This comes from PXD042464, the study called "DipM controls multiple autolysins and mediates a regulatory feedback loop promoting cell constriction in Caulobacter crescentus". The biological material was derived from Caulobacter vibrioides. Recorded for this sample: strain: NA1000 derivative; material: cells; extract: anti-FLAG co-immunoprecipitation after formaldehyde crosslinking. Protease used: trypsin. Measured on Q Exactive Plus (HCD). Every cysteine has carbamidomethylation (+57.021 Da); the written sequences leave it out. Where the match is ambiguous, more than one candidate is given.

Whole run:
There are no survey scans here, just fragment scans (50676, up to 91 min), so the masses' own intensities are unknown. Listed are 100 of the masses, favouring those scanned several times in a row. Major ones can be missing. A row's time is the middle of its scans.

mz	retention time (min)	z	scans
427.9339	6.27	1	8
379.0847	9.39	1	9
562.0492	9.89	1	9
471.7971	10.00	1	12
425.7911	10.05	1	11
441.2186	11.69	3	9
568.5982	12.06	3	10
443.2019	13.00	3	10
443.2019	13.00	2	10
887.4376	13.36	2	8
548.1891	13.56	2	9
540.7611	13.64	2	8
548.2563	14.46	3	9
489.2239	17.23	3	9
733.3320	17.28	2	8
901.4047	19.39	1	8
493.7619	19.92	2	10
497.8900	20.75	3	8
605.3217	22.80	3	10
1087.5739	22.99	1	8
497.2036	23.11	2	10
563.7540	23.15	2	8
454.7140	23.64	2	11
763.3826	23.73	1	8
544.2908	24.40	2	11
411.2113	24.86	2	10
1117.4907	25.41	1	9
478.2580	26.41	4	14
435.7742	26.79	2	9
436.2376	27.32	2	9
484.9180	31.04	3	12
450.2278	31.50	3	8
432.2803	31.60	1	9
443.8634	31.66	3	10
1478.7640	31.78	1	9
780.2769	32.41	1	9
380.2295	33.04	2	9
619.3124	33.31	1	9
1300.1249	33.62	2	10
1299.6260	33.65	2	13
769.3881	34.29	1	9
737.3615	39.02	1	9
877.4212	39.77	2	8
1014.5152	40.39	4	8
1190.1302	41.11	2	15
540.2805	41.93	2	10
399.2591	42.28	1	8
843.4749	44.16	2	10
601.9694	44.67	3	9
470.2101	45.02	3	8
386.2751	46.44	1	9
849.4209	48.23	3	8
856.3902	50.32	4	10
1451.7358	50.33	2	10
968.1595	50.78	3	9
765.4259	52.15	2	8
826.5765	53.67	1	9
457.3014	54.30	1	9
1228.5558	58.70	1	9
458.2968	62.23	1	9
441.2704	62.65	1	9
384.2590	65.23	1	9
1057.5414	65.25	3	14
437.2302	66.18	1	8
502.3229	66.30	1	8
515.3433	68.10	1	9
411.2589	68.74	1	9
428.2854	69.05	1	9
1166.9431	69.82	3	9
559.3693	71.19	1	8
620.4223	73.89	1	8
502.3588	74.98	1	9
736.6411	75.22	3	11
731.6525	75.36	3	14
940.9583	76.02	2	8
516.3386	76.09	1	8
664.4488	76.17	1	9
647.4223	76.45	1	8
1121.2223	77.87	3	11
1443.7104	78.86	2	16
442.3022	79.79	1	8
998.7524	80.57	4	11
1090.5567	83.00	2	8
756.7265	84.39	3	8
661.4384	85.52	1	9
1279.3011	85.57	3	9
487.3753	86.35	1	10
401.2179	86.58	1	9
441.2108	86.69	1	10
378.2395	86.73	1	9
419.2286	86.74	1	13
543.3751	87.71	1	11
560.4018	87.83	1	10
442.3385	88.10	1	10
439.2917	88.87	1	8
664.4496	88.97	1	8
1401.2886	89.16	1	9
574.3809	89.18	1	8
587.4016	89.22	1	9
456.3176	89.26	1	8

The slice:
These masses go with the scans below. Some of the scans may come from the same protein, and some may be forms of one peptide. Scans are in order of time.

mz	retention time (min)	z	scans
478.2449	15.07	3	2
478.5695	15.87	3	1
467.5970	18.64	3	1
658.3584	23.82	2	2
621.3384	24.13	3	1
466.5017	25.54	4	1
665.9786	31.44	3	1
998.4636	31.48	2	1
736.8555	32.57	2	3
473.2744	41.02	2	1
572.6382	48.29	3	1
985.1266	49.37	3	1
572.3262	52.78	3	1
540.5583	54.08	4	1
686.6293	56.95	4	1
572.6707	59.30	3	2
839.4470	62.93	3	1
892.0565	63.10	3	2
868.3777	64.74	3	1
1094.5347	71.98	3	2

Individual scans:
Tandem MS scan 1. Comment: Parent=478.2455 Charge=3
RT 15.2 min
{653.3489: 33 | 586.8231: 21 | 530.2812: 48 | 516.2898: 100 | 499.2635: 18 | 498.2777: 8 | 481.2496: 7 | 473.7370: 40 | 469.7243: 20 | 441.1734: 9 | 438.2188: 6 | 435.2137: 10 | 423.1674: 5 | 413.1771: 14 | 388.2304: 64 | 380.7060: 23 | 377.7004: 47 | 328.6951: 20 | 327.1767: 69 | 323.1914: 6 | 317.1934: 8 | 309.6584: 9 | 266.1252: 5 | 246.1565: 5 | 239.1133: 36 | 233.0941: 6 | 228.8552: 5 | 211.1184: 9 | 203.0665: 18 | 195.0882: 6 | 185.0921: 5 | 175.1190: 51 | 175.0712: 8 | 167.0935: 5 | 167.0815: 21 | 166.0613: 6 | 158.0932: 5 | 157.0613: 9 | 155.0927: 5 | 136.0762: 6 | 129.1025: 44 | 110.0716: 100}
Labelled peaks:
  175.1190 y1
  323.1914 y5(2+)
  380.7060 y6(2+)
  438.2188 y7(2+)
  473.7370 y8(2+)
  530.2812 y9(2+)
  586.8231 y10(2+)
  158.0932 y1-17
  233.0941 a2
Best match: EMILADDEKGRR [confident, 99%]

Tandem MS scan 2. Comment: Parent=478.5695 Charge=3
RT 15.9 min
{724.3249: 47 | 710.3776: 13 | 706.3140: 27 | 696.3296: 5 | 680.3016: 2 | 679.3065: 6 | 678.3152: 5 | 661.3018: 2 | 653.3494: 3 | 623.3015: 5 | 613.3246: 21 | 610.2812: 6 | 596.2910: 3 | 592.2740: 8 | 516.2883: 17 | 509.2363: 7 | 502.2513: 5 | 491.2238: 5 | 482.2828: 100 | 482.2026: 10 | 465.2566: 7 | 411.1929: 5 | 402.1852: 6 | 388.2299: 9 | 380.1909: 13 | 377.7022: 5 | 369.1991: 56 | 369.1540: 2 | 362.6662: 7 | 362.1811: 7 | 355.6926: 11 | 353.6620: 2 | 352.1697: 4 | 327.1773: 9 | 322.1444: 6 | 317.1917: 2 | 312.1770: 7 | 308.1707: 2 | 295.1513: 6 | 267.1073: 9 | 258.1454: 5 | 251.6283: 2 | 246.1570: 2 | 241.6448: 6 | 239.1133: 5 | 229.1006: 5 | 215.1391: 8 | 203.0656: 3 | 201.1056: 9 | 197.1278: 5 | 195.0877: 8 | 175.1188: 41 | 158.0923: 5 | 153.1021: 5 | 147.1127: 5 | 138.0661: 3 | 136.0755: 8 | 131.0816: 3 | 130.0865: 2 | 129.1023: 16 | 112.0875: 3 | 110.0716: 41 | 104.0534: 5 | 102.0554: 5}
Labelled peaks:
  175.1188 y1
  312.1770 y2
  369.1991 y3
  482.2828 y4
  241.6448 y4(2+)
  613.3246 y5
  710.3776 y6
  355.6926 y6(2+)
  596.2910 y10(2+)
  380.1909 b3
  509.2363 b4
  610.2812 b5
  724.3249 b6
  362.6662 b6(2+)
  411.1929 b7(2+)
  158.0923 y1-17
  295.1513 y2-17
  352.1697 y3-17
  465.2566 y4-17
  362.1811 b3-18
  491.2238 b4-18
  592.2740 b5-18
  706.3140 b6-18
  353.6620 b6-18(2+)
  402.1852 b7-18(2+)
  102.0554 a1
  215.1391 a2
  696.3296 a6
  195.0877 int(GH)
  201.1056 int(PM-28)
  229.1006 int(PM)
  239.1133 int(HE-28)
  267.1073 int(HE)
  308.1707 int(LGH)
  482.2026 int(HETN)
  104.0534 imm(M)
  110.0716 imm(H)
  112.0875 imm(R-17)
Best match: ELHETNPMLGHR [confident, 99%]

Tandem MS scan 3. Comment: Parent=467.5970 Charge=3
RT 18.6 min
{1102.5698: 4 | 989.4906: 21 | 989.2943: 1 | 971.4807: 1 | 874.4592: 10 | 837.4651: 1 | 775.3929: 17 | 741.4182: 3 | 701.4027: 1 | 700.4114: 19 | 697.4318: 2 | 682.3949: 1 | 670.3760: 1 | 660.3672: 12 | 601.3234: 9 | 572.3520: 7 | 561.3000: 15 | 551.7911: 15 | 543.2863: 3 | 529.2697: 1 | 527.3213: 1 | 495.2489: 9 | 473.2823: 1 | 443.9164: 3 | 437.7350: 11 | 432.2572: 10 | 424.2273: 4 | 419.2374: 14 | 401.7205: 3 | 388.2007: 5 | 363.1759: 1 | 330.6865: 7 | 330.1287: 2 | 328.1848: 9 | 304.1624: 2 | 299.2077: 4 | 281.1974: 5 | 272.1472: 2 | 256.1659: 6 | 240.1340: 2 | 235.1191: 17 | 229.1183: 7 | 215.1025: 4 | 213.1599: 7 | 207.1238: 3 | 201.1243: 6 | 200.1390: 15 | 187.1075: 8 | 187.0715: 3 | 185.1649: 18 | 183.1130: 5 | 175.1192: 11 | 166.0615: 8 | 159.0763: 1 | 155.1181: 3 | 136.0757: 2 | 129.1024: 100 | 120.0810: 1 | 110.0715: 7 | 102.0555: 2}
Labelled peaks:
  175.1192 y1
  304.1624 y2
  432.2572 y3
  561.3000 y4
  660.3672 y5
  330.6865 y5(2+)
  775.3929 y6
  388.2007 y6(2+)
  874.4592 y7
  437.7350 y7(2+)
  989.4906 y8
  495.2489 y8(2+)
  1102.5698 y9
  551.7911 y9(2+)
  601.3234 y10(2+)
  443.9164 y11(3+)
  200.1390 b2
  299.2077 b3
  527.3213 b5
  741.4182 b7
  543.2863 y4-18
  272.1472 y4-18(2+)
  971.4807 y8-18
  183.1130 b2-17
  281.1974 b3-18
  185.1649 int(VL-28)
  187.1075 int(DV-28)
  201.1243 int(LD-28)
  213.1599 int(VL)
  215.1025 int(DV)
  229.1183 int(LD)
  328.1848 int(VLD)
  330.1287 int(DVD)
  102.0555 imm(E)
Best match: AKVLDVDVEKER [confident, 99%]

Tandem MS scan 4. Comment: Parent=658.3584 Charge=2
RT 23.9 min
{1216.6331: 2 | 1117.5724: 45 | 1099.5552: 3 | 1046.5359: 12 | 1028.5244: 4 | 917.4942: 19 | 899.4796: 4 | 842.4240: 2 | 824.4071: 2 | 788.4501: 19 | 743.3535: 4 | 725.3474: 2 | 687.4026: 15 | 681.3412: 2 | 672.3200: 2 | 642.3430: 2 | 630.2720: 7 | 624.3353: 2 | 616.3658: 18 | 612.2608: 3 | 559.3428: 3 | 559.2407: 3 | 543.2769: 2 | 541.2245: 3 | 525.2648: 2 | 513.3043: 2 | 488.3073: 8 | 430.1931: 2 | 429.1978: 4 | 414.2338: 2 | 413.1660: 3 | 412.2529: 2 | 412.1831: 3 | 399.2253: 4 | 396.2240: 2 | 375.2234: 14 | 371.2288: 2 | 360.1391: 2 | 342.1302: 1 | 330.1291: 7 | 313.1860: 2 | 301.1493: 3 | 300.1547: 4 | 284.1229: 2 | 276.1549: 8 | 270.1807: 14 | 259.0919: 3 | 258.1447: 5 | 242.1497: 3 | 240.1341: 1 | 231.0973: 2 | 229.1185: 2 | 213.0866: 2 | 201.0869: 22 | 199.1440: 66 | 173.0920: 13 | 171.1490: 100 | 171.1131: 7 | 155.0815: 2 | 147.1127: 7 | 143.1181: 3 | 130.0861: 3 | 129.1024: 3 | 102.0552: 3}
Labelled peaks:
  147.1127 y1
  276.1549 y2
  375.2234 y3
  488.3073 y4
  559.3428 y5
  616.3658 y6
  687.4026 y7
  788.4501 y8
  917.4942 y9
  1046.5359 y10
  1117.5724 y11
  1216.6331 y12
  199.1440 b2
  270.1807 b3
  399.2253 b4
  129.1024 y1-18
  130.0861 y1-17
  258.1447 y2-18
  899.4796 y9-18
  1028.5244 y10-18
  1099.5552 y11-18
  171.1490 a2
  371.2288 a4
  143.1181 int(VA-28)
  155.0815 int(TA-18)
  171.1131 int(VA)
  173.0920 int(TA)
  201.0869 int(AE)
  213.0866 int(ET-18)
  229.1185 int(VE)
  231.0973 int(ET)
  242.1497 int(GAI)
  259.0919 int(EE)
  300.1547 int(VAE)
  301.1493 int(TAGA)
  313.1860 int(AGAI)
  330.1291 int(AEE)
  342.1302 int(EET-18)
  360.1391 int(EET)
  429.1978 int(VAEE)
  102.0552 imm(E)
Best match: VVAEETAGAIVEK [confident, 99%]

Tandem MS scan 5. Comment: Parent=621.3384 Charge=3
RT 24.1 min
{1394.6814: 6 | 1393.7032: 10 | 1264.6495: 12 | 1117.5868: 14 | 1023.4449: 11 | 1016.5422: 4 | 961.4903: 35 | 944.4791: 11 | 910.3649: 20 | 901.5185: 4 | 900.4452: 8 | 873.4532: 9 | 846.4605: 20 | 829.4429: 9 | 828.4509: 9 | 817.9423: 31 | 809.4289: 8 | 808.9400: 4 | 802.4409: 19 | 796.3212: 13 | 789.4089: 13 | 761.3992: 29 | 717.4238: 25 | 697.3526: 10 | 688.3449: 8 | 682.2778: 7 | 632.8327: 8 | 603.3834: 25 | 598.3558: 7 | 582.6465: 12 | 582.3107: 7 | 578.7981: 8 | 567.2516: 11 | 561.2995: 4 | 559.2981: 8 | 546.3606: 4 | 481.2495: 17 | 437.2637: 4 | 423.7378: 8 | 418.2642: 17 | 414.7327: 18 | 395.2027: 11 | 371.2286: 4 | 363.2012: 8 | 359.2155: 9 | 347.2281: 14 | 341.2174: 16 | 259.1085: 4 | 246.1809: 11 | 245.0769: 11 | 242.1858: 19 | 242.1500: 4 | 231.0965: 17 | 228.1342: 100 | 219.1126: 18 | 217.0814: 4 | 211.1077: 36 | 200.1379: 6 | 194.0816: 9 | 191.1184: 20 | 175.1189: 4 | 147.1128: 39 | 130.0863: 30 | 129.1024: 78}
Labelled peaks:
  147.1128 y1
  246.1809 y2
  347.2281 y3
  418.2642 y4
  546.3606 y5
  603.3834 y6
  717.4238 y7
  359.2155 y7(2+)
  846.4605 y8
  423.7378 y8(2+)
  961.4903 y9
  481.2495 y9(2+)
  1117.5868 y11
  559.2981 y11(2+)
  1264.6495 y12
  632.8327 y12(2+)
  1393.7032 y13
  697.3526 y13(2+)
  761.3992 y14(2+)
  817.9423 y15(2+)
  228.1342 b2
  341.2174 b3
  598.3558 b5
  802.4409 b7
  901.5185 b8
  1016.5422 b9
  129.1024 y1-18
  130.0863 y1-17
  828.4509 y8-18
  829.4429 y8-17
  414.7327 y8-18(2+)
  944.4791 y9-17
  688.3449 y13-18(2+)
  808.9400 y15-18(2+)
  809.4289 y15-17(2+)
  873.4532 y16-17(2+)
  211.1077 b2-17
  200.1379 a2
  217.0814 int(DE-28)
  242.1500 int(QL)
  242.1858 int(LK)
  245.0769 int(DE)
  371.2286 int(LKE)
Best match: VQLKEFGVDENGKATVK [confident, 99%]

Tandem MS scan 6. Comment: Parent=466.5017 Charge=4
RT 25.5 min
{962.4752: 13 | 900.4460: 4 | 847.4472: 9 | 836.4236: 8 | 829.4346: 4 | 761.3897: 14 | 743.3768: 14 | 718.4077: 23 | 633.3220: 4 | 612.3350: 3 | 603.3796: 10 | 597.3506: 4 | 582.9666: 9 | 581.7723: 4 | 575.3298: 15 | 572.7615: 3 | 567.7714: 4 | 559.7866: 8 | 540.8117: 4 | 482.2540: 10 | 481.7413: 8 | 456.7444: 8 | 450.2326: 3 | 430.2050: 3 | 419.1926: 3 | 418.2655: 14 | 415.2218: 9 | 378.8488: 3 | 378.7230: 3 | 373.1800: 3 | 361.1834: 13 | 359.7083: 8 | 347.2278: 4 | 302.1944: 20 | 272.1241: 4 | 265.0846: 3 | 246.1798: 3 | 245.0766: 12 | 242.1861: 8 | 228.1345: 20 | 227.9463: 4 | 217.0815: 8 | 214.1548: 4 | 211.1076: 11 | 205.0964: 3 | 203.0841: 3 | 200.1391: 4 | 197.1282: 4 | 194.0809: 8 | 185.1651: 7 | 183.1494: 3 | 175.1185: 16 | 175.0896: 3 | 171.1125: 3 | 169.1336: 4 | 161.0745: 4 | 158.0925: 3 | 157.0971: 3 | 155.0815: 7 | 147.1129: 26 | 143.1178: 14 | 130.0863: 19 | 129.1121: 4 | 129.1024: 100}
Compared with scan 5, this peptide measures about 0.98 Da heavier. Shared peaks include that scan's b2, y1, y2, y3, y4 and y6. Shifted by that mass, divided by the ion's charge: scan 5's y7 to 718.4077, y7(2+) to 359.7083, y8 to 847.4472, y9 to 962.4752, y9(2+) to 481.7413.
Labelled peaks:
  147.1129 y1
  246.1798 y2
  347.2278 y3
  418.2655 y4
  603.3796 y6
  302.1944 y6(2+)
  718.4077 y7
  359.7083 y7(2+)
  847.4472 y8
  962.4752 y9
  481.7413 y9(2+)
  559.7866 y11(2+)
  633.3220 y12(2+)
  228.1345 b2
  129.1024 y1-18
  130.0863 y1-17
  829.4346 y8-18
  415.2218 y8-18(2+)
  211.1076 b2-17
  200.1391 a2
  272.1241 int(GVD)
  419.1926 int(FGVD)
Best match: VQLKEFGVDEN(deam)GKATVK [confident, 99%]

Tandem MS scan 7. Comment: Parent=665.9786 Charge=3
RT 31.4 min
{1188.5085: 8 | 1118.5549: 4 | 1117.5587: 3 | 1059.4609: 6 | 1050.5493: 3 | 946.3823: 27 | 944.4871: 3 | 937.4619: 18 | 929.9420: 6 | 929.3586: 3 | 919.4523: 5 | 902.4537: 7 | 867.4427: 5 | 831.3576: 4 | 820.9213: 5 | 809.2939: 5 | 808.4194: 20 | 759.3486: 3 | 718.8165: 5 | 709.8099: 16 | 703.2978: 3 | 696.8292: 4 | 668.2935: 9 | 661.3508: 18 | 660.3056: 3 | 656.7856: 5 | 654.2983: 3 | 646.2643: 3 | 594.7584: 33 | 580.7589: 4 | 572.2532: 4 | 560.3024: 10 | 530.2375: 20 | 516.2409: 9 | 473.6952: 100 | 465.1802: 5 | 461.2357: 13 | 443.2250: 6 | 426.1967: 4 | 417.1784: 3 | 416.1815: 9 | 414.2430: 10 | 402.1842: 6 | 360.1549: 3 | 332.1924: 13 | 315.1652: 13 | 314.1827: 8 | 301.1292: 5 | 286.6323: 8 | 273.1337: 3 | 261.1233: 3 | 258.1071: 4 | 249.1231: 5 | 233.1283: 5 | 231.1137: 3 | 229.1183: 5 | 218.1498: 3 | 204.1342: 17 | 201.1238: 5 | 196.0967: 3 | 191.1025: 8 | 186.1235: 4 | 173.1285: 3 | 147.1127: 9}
Labelled peaks:
  147.1127 y1
  204.1342 y2
  332.1924 y3
  461.2357 y4
  560.3024 y5
  661.3508 y6
  808.4194 y7
  937.4619 y8
  1050.5493 y9
  929.9420 y15(2+)
  301.1292 b2
  229.1183 b3(2+)
  572.2532 b4
  286.6323 b4(2+)
  703.2978 b5
  831.3576 b6
  416.1815 b6(2+)
  946.3823 b7
  473.6952 b7(2+)
  1059.4609 b8
  530.2375 b8(2+)
  1188.5085 b9
  594.7584 b9(2+)
  668.2935 b10(2+)
  718.8165 b11(2+)
  186.1235 y2-18
  314.1827 y3-18
  315.1652 y3-17
  443.2250 y4-18
  919.4523 y8-18
  929.3586 b7-17
  465.1802 b7-17(2+)
  709.8099 b11-18(2+)
  759.3486 b12-18(2+)
  273.1337 a2
  660.3056 parent-17(3+)
  173.1285 int(TV-28)
  201.1238 int(TV)
  231.1137 int(FT-18)
  249.1231 int(FT)
  258.1071 int(EQ)
Best match: HYRDMQDIEFTVEQGK [confident, 99%]

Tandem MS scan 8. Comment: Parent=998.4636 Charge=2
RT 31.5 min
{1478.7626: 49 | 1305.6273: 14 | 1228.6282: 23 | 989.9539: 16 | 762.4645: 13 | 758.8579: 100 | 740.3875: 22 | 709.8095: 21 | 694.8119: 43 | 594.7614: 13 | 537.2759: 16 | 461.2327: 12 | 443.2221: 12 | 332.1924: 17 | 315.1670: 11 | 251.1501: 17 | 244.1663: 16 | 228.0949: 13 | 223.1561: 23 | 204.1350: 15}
The same neutral mass as scan 7, at another charge and at about the same time. The peaks in common include that scan's b9(2+), y2, y3 and y4.
Labelled peaks:
  204.1350 y2
  332.1924 y3
  461.2327 y4
  594.7614 b9(2+)
  315.1670 y3-17
  443.2221 y4-18
  709.8095 b11-18(2+)
  989.9539 parent-17(2+)
Best match: HYRDMQDIEFTVEQGK [probable, 90%]

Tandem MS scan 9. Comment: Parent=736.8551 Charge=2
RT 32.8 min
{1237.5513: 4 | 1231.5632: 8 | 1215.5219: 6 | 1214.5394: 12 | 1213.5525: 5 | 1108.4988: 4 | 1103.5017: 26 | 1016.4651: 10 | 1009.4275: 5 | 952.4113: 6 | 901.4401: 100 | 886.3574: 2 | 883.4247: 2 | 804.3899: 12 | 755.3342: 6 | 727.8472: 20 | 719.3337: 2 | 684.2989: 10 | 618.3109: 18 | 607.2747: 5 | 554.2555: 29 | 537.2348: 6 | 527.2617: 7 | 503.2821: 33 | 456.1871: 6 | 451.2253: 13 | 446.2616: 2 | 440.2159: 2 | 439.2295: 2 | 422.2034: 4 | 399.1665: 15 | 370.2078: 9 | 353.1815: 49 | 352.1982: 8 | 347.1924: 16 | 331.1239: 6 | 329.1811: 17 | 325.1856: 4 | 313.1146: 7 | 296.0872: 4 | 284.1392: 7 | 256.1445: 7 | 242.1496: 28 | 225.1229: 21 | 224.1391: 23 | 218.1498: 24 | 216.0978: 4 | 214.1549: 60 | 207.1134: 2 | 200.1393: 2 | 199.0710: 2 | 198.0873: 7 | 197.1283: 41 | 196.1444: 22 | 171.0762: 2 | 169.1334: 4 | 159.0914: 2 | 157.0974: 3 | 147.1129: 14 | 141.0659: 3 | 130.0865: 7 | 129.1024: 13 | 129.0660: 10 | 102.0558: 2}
Labelled peaks:
  147.1129 y1
  218.1498 y2
  347.1924 y3
  446.2616 y4
  503.2821 y5
  618.3109 y6
  804.3899 y7
  901.4401 y8
  451.2253 y8(2+)
  1016.4651 y9
  1103.5017 y10
  1231.5632 y11
  242.1496 b2
  370.2078 b3
  129.1024 y1-18
  130.0865 y1-17
  200.1393 y2-18
  329.1811 y3-18
  883.4247 y8-18
  1213.5525 y11-18
  1214.5394 y11-17
  607.2747 y11-18(2+)
  224.1391 b2-18
  225.1229 b2-17
  352.1982 b3-18
  353.1815 b3-17
  439.2295 b4-18
  440.2159 b4-17
  554.2555 b5-18
  952.4113 b8-18
  1108.4988 b10-18
  1237.5513 b11-18
  214.1549 a2
  727.8472 parent-18(2+)
  157.0974 int(GV)
  198.0873 int(QS-18)
  216.0978 int(QS)
  256.1445 int(PW-28)
  284.1392 int(PW)
  313.1146 int(QSD-18)
  331.1239 int(QSD)
  399.1665 int(DPW)
  456.1871 int(PWDG)
  684.2989 int(PWDGVE)
  102.0558 imm(E)
  159.0914 imm(W)
Best match: QLQSDPWDGVEAK [confident, 99%]

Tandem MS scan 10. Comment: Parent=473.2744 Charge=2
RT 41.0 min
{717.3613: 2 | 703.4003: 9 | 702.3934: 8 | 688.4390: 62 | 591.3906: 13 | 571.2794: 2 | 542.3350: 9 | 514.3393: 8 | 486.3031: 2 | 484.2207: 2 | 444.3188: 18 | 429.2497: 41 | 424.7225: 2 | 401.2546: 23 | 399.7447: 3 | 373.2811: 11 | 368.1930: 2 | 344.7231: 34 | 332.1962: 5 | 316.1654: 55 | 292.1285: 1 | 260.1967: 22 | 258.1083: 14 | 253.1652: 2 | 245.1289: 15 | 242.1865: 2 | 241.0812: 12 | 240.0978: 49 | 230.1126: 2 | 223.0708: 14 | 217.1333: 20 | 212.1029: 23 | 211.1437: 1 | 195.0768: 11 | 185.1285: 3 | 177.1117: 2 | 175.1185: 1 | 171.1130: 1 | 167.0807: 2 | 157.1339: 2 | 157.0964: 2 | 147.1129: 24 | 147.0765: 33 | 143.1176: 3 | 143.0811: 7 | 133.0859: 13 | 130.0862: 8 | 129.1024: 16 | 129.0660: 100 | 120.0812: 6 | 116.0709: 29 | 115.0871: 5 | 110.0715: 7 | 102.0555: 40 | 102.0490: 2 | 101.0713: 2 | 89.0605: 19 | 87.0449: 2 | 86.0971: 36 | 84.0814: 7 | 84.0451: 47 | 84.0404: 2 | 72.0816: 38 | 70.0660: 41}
Labelled peaks:
  147.1129 y1
  260.1967 y2
  373.2811 y3
  444.3188 y4
  591.3906 y5
  688.4390 y6
  344.7231 y6(2+)
  258.1083 b2
  129.1024 y1-18
  130.0862 y1-17
  242.1865 y2-18
  240.0978 b2-18
  241.0812 b2-17
  484.2207 b4-18
  102.0555 a1
  230.1126 a2
  316.1654 int(PFA)
  332.1962 int(FAI)
  429.2497 int(PFAI)
  542.3350 int(PFAIL)
  70.0660 imm(P)
  84.0451 imm(E-18)
  84.0814 imm(K-17)
  86.0971 imm(L/I)
  101.0713 imm(Q)
  120.0812 imm(F)
Best match: EQPFAILK [confident, 99%]

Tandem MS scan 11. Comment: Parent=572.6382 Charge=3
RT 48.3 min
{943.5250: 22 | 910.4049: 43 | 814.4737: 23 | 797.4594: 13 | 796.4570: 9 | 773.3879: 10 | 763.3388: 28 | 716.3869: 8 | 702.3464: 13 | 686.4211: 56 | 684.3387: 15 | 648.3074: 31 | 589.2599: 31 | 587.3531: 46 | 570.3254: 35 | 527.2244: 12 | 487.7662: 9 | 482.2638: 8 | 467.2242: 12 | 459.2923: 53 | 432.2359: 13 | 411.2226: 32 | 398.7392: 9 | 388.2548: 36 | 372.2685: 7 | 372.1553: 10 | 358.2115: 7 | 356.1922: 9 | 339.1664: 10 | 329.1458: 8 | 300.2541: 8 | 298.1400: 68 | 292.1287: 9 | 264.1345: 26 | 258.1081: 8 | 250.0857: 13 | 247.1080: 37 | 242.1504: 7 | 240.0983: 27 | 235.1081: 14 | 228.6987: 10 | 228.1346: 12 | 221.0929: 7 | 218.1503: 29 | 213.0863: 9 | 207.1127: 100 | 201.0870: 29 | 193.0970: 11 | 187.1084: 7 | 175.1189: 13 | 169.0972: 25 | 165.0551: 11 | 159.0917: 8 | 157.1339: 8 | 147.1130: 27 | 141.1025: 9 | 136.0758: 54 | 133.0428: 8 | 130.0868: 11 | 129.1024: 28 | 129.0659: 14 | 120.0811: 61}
Labelled peaks:
  147.1130 y1
  218.1503 y2
  388.2548 y4
  459.2923 y5
  587.3531 y6
  686.4211 y7
  814.4737 y8
  943.5250 y9
  292.1287 b2
  589.2599 b5
  702.3464 b6
  773.3879 b7
  129.1024 y1-18
  130.0868 y1-17
  570.3254 y6-17
  797.4594 y8-17
  372.1553 b3-17
  684.3387 b6-18
  264.1345 a2
  242.1504 int(AGL)
  298.1400 int(PAE)
  329.1458 int(AEQ)
  356.1922 int(QVQ)
  411.2226 int(PAEL)
  482.2638 int(PAELA)
  136.0758 imm(Y)
Best match: QYPAELAEQVQAGLAK [confident, 99%]

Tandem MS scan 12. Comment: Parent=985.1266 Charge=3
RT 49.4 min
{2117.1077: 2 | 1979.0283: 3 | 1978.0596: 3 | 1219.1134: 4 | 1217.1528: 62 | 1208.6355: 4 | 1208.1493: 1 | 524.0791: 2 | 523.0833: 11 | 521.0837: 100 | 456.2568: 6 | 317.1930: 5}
Labelled peaks: none
Best match: none found

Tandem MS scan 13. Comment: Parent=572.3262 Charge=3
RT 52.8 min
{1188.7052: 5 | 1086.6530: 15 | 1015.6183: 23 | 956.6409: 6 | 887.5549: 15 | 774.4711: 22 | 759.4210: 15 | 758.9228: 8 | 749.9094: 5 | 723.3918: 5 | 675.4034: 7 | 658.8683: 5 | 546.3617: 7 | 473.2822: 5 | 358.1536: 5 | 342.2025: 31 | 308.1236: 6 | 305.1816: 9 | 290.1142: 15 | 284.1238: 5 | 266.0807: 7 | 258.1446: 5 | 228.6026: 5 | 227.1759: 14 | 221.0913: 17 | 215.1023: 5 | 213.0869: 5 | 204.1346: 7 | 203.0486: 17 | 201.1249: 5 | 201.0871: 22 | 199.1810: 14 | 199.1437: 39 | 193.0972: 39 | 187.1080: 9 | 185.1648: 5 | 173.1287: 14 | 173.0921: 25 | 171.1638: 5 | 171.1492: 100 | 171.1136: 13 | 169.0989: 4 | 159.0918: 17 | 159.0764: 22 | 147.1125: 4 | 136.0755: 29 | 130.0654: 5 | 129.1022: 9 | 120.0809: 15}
Relative to scan 4, the neutral mass is about 399.25 Da heavier. Recurring here: that scan's b2 and y1. Shifted by that mass: that scan's y2 to 675.4034 (y6 here), y3 to 774.4711 (y7 here), y4 to 887.5549 (y8 here), y6 to 1015.6183 (y10 here), y7 to 1086.6530 (y11 here).
Labelled peaks:
  147.1125 y1
  204.1346 y2
  305.1816 y3
  546.3617 y5
  675.4034 y6
  774.4711 y7
  887.5549 y8
  1015.6183 y10
  1086.6530 y11
  658.8683 y13(2+)
  723.3918 y14(2+)
  758.9228 y15(2+)
  199.1437 b2
  129.1022 y1-18
  187.1080 y2-17
  201.1249 y4-17(2+)
  749.9094 y15-18(2+)
  171.1492 a2
  159.0764 int(TG)
  171.1136 int(VA)
  173.0921 int(TA)
  201.0871 int(AE)
  258.1446 int(EK)
  342.2025 int(IVE)
Best match: VVAEETAGAIVEKLTGK [confident, 99%]

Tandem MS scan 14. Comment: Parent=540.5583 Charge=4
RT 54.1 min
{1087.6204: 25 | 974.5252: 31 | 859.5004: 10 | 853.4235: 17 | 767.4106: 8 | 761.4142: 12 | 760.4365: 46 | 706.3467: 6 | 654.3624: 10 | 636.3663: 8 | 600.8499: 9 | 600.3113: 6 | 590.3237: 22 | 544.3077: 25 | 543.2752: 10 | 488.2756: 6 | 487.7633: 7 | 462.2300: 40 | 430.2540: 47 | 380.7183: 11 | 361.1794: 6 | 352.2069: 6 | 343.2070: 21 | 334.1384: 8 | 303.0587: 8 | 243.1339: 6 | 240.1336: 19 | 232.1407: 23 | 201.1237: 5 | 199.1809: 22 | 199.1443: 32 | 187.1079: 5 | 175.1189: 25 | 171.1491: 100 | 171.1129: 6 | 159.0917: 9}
Labelled peaks:
  175.1189 y1
  232.1407 y2
  361.1794 y3
  462.2300 y4
  590.3237 y5
  352.2069 y6(2+)
  760.4365 y7
  380.7183 y7(2+)
  859.5004 y8
  430.2540 y8(2+)
  974.5252 y9
  487.7633 y9(2+)
  1087.6204 y10
  544.3077 y10(2+)
  600.8499 y11(2+)
  636.3663 y12(2+)
  767.4106 y14(2+)
  654.3624 y18(3+)
  199.1443 b2
  343.2070 y6-18(2+)
  171.1491 a2
  171.1129 int(GI)
  243.1339 int(IE)
  334.1384 int(DFA)
Best match: VVGIEKDFAIIDVGLKTEGR [confident, 99%]

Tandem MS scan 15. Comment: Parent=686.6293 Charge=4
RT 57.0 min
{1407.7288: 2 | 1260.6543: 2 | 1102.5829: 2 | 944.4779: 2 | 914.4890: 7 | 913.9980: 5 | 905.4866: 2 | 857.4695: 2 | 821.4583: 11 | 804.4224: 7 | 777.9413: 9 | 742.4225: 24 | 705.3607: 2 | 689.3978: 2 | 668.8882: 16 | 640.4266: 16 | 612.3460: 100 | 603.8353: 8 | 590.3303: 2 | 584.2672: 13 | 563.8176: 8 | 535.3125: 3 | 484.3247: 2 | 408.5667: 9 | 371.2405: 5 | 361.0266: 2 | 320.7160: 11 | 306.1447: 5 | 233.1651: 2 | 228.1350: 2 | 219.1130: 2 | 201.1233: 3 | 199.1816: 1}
Labelled peaks:
  371.2405 y3
  640.4266 y5
  320.7160 y5(2+)
  535.3125 y9(2+)
  563.8176 y10(2+)
  612.3460 y11(2+)
  408.5667 y11(3+)
  668.8882 y12(2+)
  742.4225 y13(2+)
  777.9413 y14(2+)
  821.4583 y15(2+)
  913.9980 y18(2+)
  590.3303 b6
  689.3978 b7
  804.4224 b8
  1102.5829 b12
  1260.6543 b14
  1407.7288 b15
  603.8353 y11-17(2+)
  905.4866 y18-17(2+)
  201.1233 int(TV)
  219.1130 int(AF)
  228.1350 int(QV)
  306.1447 int(GFT)
  584.2672 int(PGSQVD)
Best match: VKGGFTVDLGGASAFLPGSQVDIRPVR [confident, 99%]

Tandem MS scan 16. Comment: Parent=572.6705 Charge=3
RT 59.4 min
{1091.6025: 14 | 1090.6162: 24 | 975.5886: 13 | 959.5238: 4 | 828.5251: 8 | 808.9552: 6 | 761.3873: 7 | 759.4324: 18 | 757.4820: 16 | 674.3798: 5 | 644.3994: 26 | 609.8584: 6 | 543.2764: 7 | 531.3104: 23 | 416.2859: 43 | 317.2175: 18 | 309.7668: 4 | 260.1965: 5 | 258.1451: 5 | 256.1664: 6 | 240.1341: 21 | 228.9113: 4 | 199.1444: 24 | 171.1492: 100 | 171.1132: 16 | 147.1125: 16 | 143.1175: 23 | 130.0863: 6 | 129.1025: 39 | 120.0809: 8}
Against scan 14, the neutral mass is about 443.21 Da lighter. Shared peaks include scan 14's b2. Moved by the same mass: scan 14's y5 to 147.1125 (y1 here), y7 to 317.2175 (y3 here), y8 to 416.2859 (y4 here), y9 to 531.3104 (y5 here), y10 to 644.3994 (y6 here).
Labelled peaks:
  147.1125 y1
  260.1965 y2
  317.2175 y3
  416.2859 y4
  531.3104 y5
  644.3994 y6
  757.4820 y7
  828.5251 y8
  975.5886 y9
  1090.6162 y10
  609.8584 y11(2+)
  674.3798 y12(2+)
  759.4324 y14(2+)
  808.9552 y15(2+)
  199.1444 b2
  256.1664 b3
  959.5238 b9
  129.1025 y1-18
  130.0863 y1-17
  171.1492 a2
  143.1175 int(GI-28)
  171.1132 int(GI)
  240.1341 int(EK-18)
  258.1451 int(EK)
  120.0809 imm(F)
Best match: VVGIEKDFAIIDVGLK [confident, 99%]

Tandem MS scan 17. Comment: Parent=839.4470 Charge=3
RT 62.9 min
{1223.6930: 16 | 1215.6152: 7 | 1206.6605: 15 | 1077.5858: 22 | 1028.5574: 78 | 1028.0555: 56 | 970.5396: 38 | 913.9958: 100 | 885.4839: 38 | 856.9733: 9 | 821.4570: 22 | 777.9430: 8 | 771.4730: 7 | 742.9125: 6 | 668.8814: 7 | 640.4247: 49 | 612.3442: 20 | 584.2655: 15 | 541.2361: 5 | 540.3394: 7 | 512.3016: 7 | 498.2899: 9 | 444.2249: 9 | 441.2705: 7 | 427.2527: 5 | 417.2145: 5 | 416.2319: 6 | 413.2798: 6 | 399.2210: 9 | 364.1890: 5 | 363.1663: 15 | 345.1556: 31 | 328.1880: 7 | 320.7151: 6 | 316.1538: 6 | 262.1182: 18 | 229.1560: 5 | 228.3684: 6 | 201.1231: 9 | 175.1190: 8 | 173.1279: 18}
Against scan 15, this peptide measures about 227.17 Da lighter. The peaks in common include that scan's y5, y5(2+), y11(2+), y12(2+), y14(2+), y15(2+) and y18(2+). Moved by the same mass: scan 15's b6 to 363.1663 (b4 here).
Labelled peaks:
  175.1190 y1
  640.4247 y5
  320.7151 y5(2+)
  1223.6930 y11
  612.3442 y11(2+)
  668.8814 y12(2+)
  777.9430 y14(2+)
  821.4570 y15(2+)
  856.9733 y16(2+)
  885.4839 y17(2+)
  913.9958 y18(2+)
  970.5396 y19(2+)
  1028.0555 y20(2+)
  1077.5858 y21(2+)
  262.1182 b3
  363.1663 b4
  1206.6605 y11-17
  345.1556 b4-18
  444.2249 b5-18
  173.1279 int(TV-28)
  201.1231 int(TV)
  328.1880 int(VDL)
  584.2655 int(PGSQVD)
  1028.5574 y20(2+)+i
Best match: GGFTVDLGGASAFLPGSQVDIRPVR [confident, 99%]

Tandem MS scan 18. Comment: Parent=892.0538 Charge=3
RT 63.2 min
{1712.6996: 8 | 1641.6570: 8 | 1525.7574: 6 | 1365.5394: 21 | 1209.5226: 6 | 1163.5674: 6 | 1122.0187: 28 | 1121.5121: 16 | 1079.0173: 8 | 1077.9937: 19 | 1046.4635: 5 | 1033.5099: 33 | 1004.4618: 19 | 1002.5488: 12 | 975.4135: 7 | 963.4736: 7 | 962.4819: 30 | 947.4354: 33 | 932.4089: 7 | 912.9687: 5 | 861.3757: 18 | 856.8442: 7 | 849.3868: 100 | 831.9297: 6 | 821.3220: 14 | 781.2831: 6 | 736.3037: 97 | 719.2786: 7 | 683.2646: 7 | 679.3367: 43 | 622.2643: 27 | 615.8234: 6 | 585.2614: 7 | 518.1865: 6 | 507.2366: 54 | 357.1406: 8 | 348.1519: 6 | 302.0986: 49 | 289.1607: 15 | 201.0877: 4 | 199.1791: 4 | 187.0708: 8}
Labelled peaks:
  289.1607 y3
  507.2366 y5
  622.2643 y6
  736.3037 y7
  849.3868 y8
  962.4819 y9
  1033.5099 y10
  947.4354 y17(2+)
  1004.4618 y18(2+)
  1077.9937 y19(2+)
  1121.5121 y20(2+)
  187.0708 b2
  302.0986 b3
  781.2831 b7
  1365.5394 b12
  683.2646 b12(2+)
  1641.6570 b14
  821.3220 b14(2+)
  1712.6996 b15
  856.8442 b15(2+)
  719.2786 y7-17
  201.0877 int(EA)
  585.2614 int(PTRDD)
  1122.0187 y20(2+)+i
Best match: ADDMSFNPTRDDFEALLNDSMGGR [confident, 99%]

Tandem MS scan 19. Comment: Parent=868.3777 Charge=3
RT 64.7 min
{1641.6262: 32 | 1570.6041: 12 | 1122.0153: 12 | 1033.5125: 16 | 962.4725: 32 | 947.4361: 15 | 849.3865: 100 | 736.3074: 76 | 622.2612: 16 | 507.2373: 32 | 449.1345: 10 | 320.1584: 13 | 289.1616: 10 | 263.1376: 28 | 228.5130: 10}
Relative to scan 18, the neutral mass is about 71.03 Da lighter. The peaks in common include scan 18's y3, y5, y6, y7, y8, y9, y10 and y17(2+). Shifted by that mass: that scan's b14 to 1570.6041 (b13 here).
Labelled peaks:
  289.1616 y3
  507.2373 y5
  622.2612 y6
  736.3074 y7
  849.3865 y8
  962.4725 y9
  1033.5125 y10
  947.4361 y17(2+)
  449.1345 b4
  1570.6041 b13
  1641.6262 b14
Best match: DDMSFNPTRDDFEALLNDSMGGR [probable, 90%]

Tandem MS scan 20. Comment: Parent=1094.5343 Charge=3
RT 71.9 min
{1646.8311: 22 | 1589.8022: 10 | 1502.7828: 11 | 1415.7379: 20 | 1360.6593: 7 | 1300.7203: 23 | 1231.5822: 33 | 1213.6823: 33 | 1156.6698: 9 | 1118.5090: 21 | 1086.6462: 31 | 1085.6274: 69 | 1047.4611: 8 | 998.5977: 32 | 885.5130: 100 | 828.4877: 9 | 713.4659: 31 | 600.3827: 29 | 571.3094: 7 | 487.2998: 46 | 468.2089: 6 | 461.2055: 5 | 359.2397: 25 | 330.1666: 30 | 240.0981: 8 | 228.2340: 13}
Labelled peaks:
  359.2397 y3
  487.2998 y5
  600.3827 y6
  713.4659 y7
  828.4877 y8
  885.5130 y9
  998.5977 y10
  1085.6274 y11
  1156.6698 y12
  1213.6823 y13
  1300.7203 y14
  1415.7379 y15
  1502.7828 y16
  1589.8022 y17
  1646.8311 y18
  330.1666 b3
  461.2055 b4
  1047.4611 b9
  1118.5090 b10
  1231.5822 b11
Best match: SLEMAEEKEAIEQFGSSDSGASLGDILGAALR [confident, 99%]

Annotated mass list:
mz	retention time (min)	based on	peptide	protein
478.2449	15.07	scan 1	EMILADDEKGRR	Pyruvate, phosphate dikinase (A0A0H3C7L8)
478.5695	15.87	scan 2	ELHETNPMLGHR	Pyruvate, phosphate dikinase (A0A0H3C7L8)
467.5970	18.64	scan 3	AKVLDVDVEKER	30S ribosomal protein S1 (A0A0H3CCW5)
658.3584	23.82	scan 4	VVAEETAGAIVEK	atpF
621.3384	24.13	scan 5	VQLKEFGVDENGKATVK	30S ribosomal protein S1 (A0A0H3CCW5)
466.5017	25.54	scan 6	VQLKEFGVDEN(deam)GKATVK	30S ribosomal protein S1 (A0A0H3CCW5)
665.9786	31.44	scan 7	HYRDMQDIEFTVEQGK	Pyruvate, phosphate dikinase (A0A0H3C7L8)
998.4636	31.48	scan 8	HYRDMQDIEFTVEQGK	Pyruvate, phosphate dikinase (A0A0H3C7L8)
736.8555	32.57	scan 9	QLQSDPWDGVEAK	30S ribosomal protein S1 (A0A0H3CCW5)
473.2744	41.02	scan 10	EQPFAILK	30S ribosomal protein S1 (A0A0H3CCW5)
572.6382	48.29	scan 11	QYPAELAEQVQAGLAK	Pyruvate, phosphate dikinase (A0A0H3C7L8)
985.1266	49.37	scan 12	not assigned	-
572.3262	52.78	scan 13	VVAEETAGAIVEKLTGK	atpF
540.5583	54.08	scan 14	VVGIEKDFAIIDVGLKTEGR	30S ribosomal protein S1 (A0A0H3CCW5)
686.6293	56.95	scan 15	VKGGFTVDLGGASAFLPGSQVDIRPVR	30S ribosomal protein S1 (A0A0H3CCW5)
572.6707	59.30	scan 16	VVGIEKDFAIIDVGLK	30S ribosomal protein S1 (A0A0H3CCW5)
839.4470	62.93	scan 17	GGFTVDLGGASAFLPGSQVDIRPVR	30S ribosomal protein S1 (A0A0H3CCW5)
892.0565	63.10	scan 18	ADDMSFNPTRDDFEALLNDSMGGR	30S ribosomal protein S1 (A0A0H3CCW5)
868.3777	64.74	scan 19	DDMSFNPTRDDFEALLNDSMGGR	30S ribosomal protein S1 (A0A0H3CCW5)
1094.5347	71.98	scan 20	SLEMAEEKEAIEQFGSSDSGASLGDILGAALR	30S ribosomal protein S1 (A0A0H3CCW5)

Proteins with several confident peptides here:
- Scans 1, 2, 7, 8 and 11: 4 peptides of Pyruvate, phosphate dikinase (CCNA_01538, A0A0H3C7L8). These scans cover residues 67-82, 337-352, 597-608 and 674-685 of its 896 residues.
- Scans 3, 5, 6, 9, 10, 14, 15, 16, 17, 18, 19 and 20: 11 peptides of 30S ribosomal protein S1 (CCNA_03702, A0A0H3CCW5). These scans cover residues 2-25, 37-73, 126-152, 161-168, 271-283, 427-438 and 532-563 of its 569 residues.
- Scans 4 and 13: 2 peptides of ATP synthase subunit b (atpF, A0A0H3C3F7). These scans cover residues 149-165 of its 177 residues.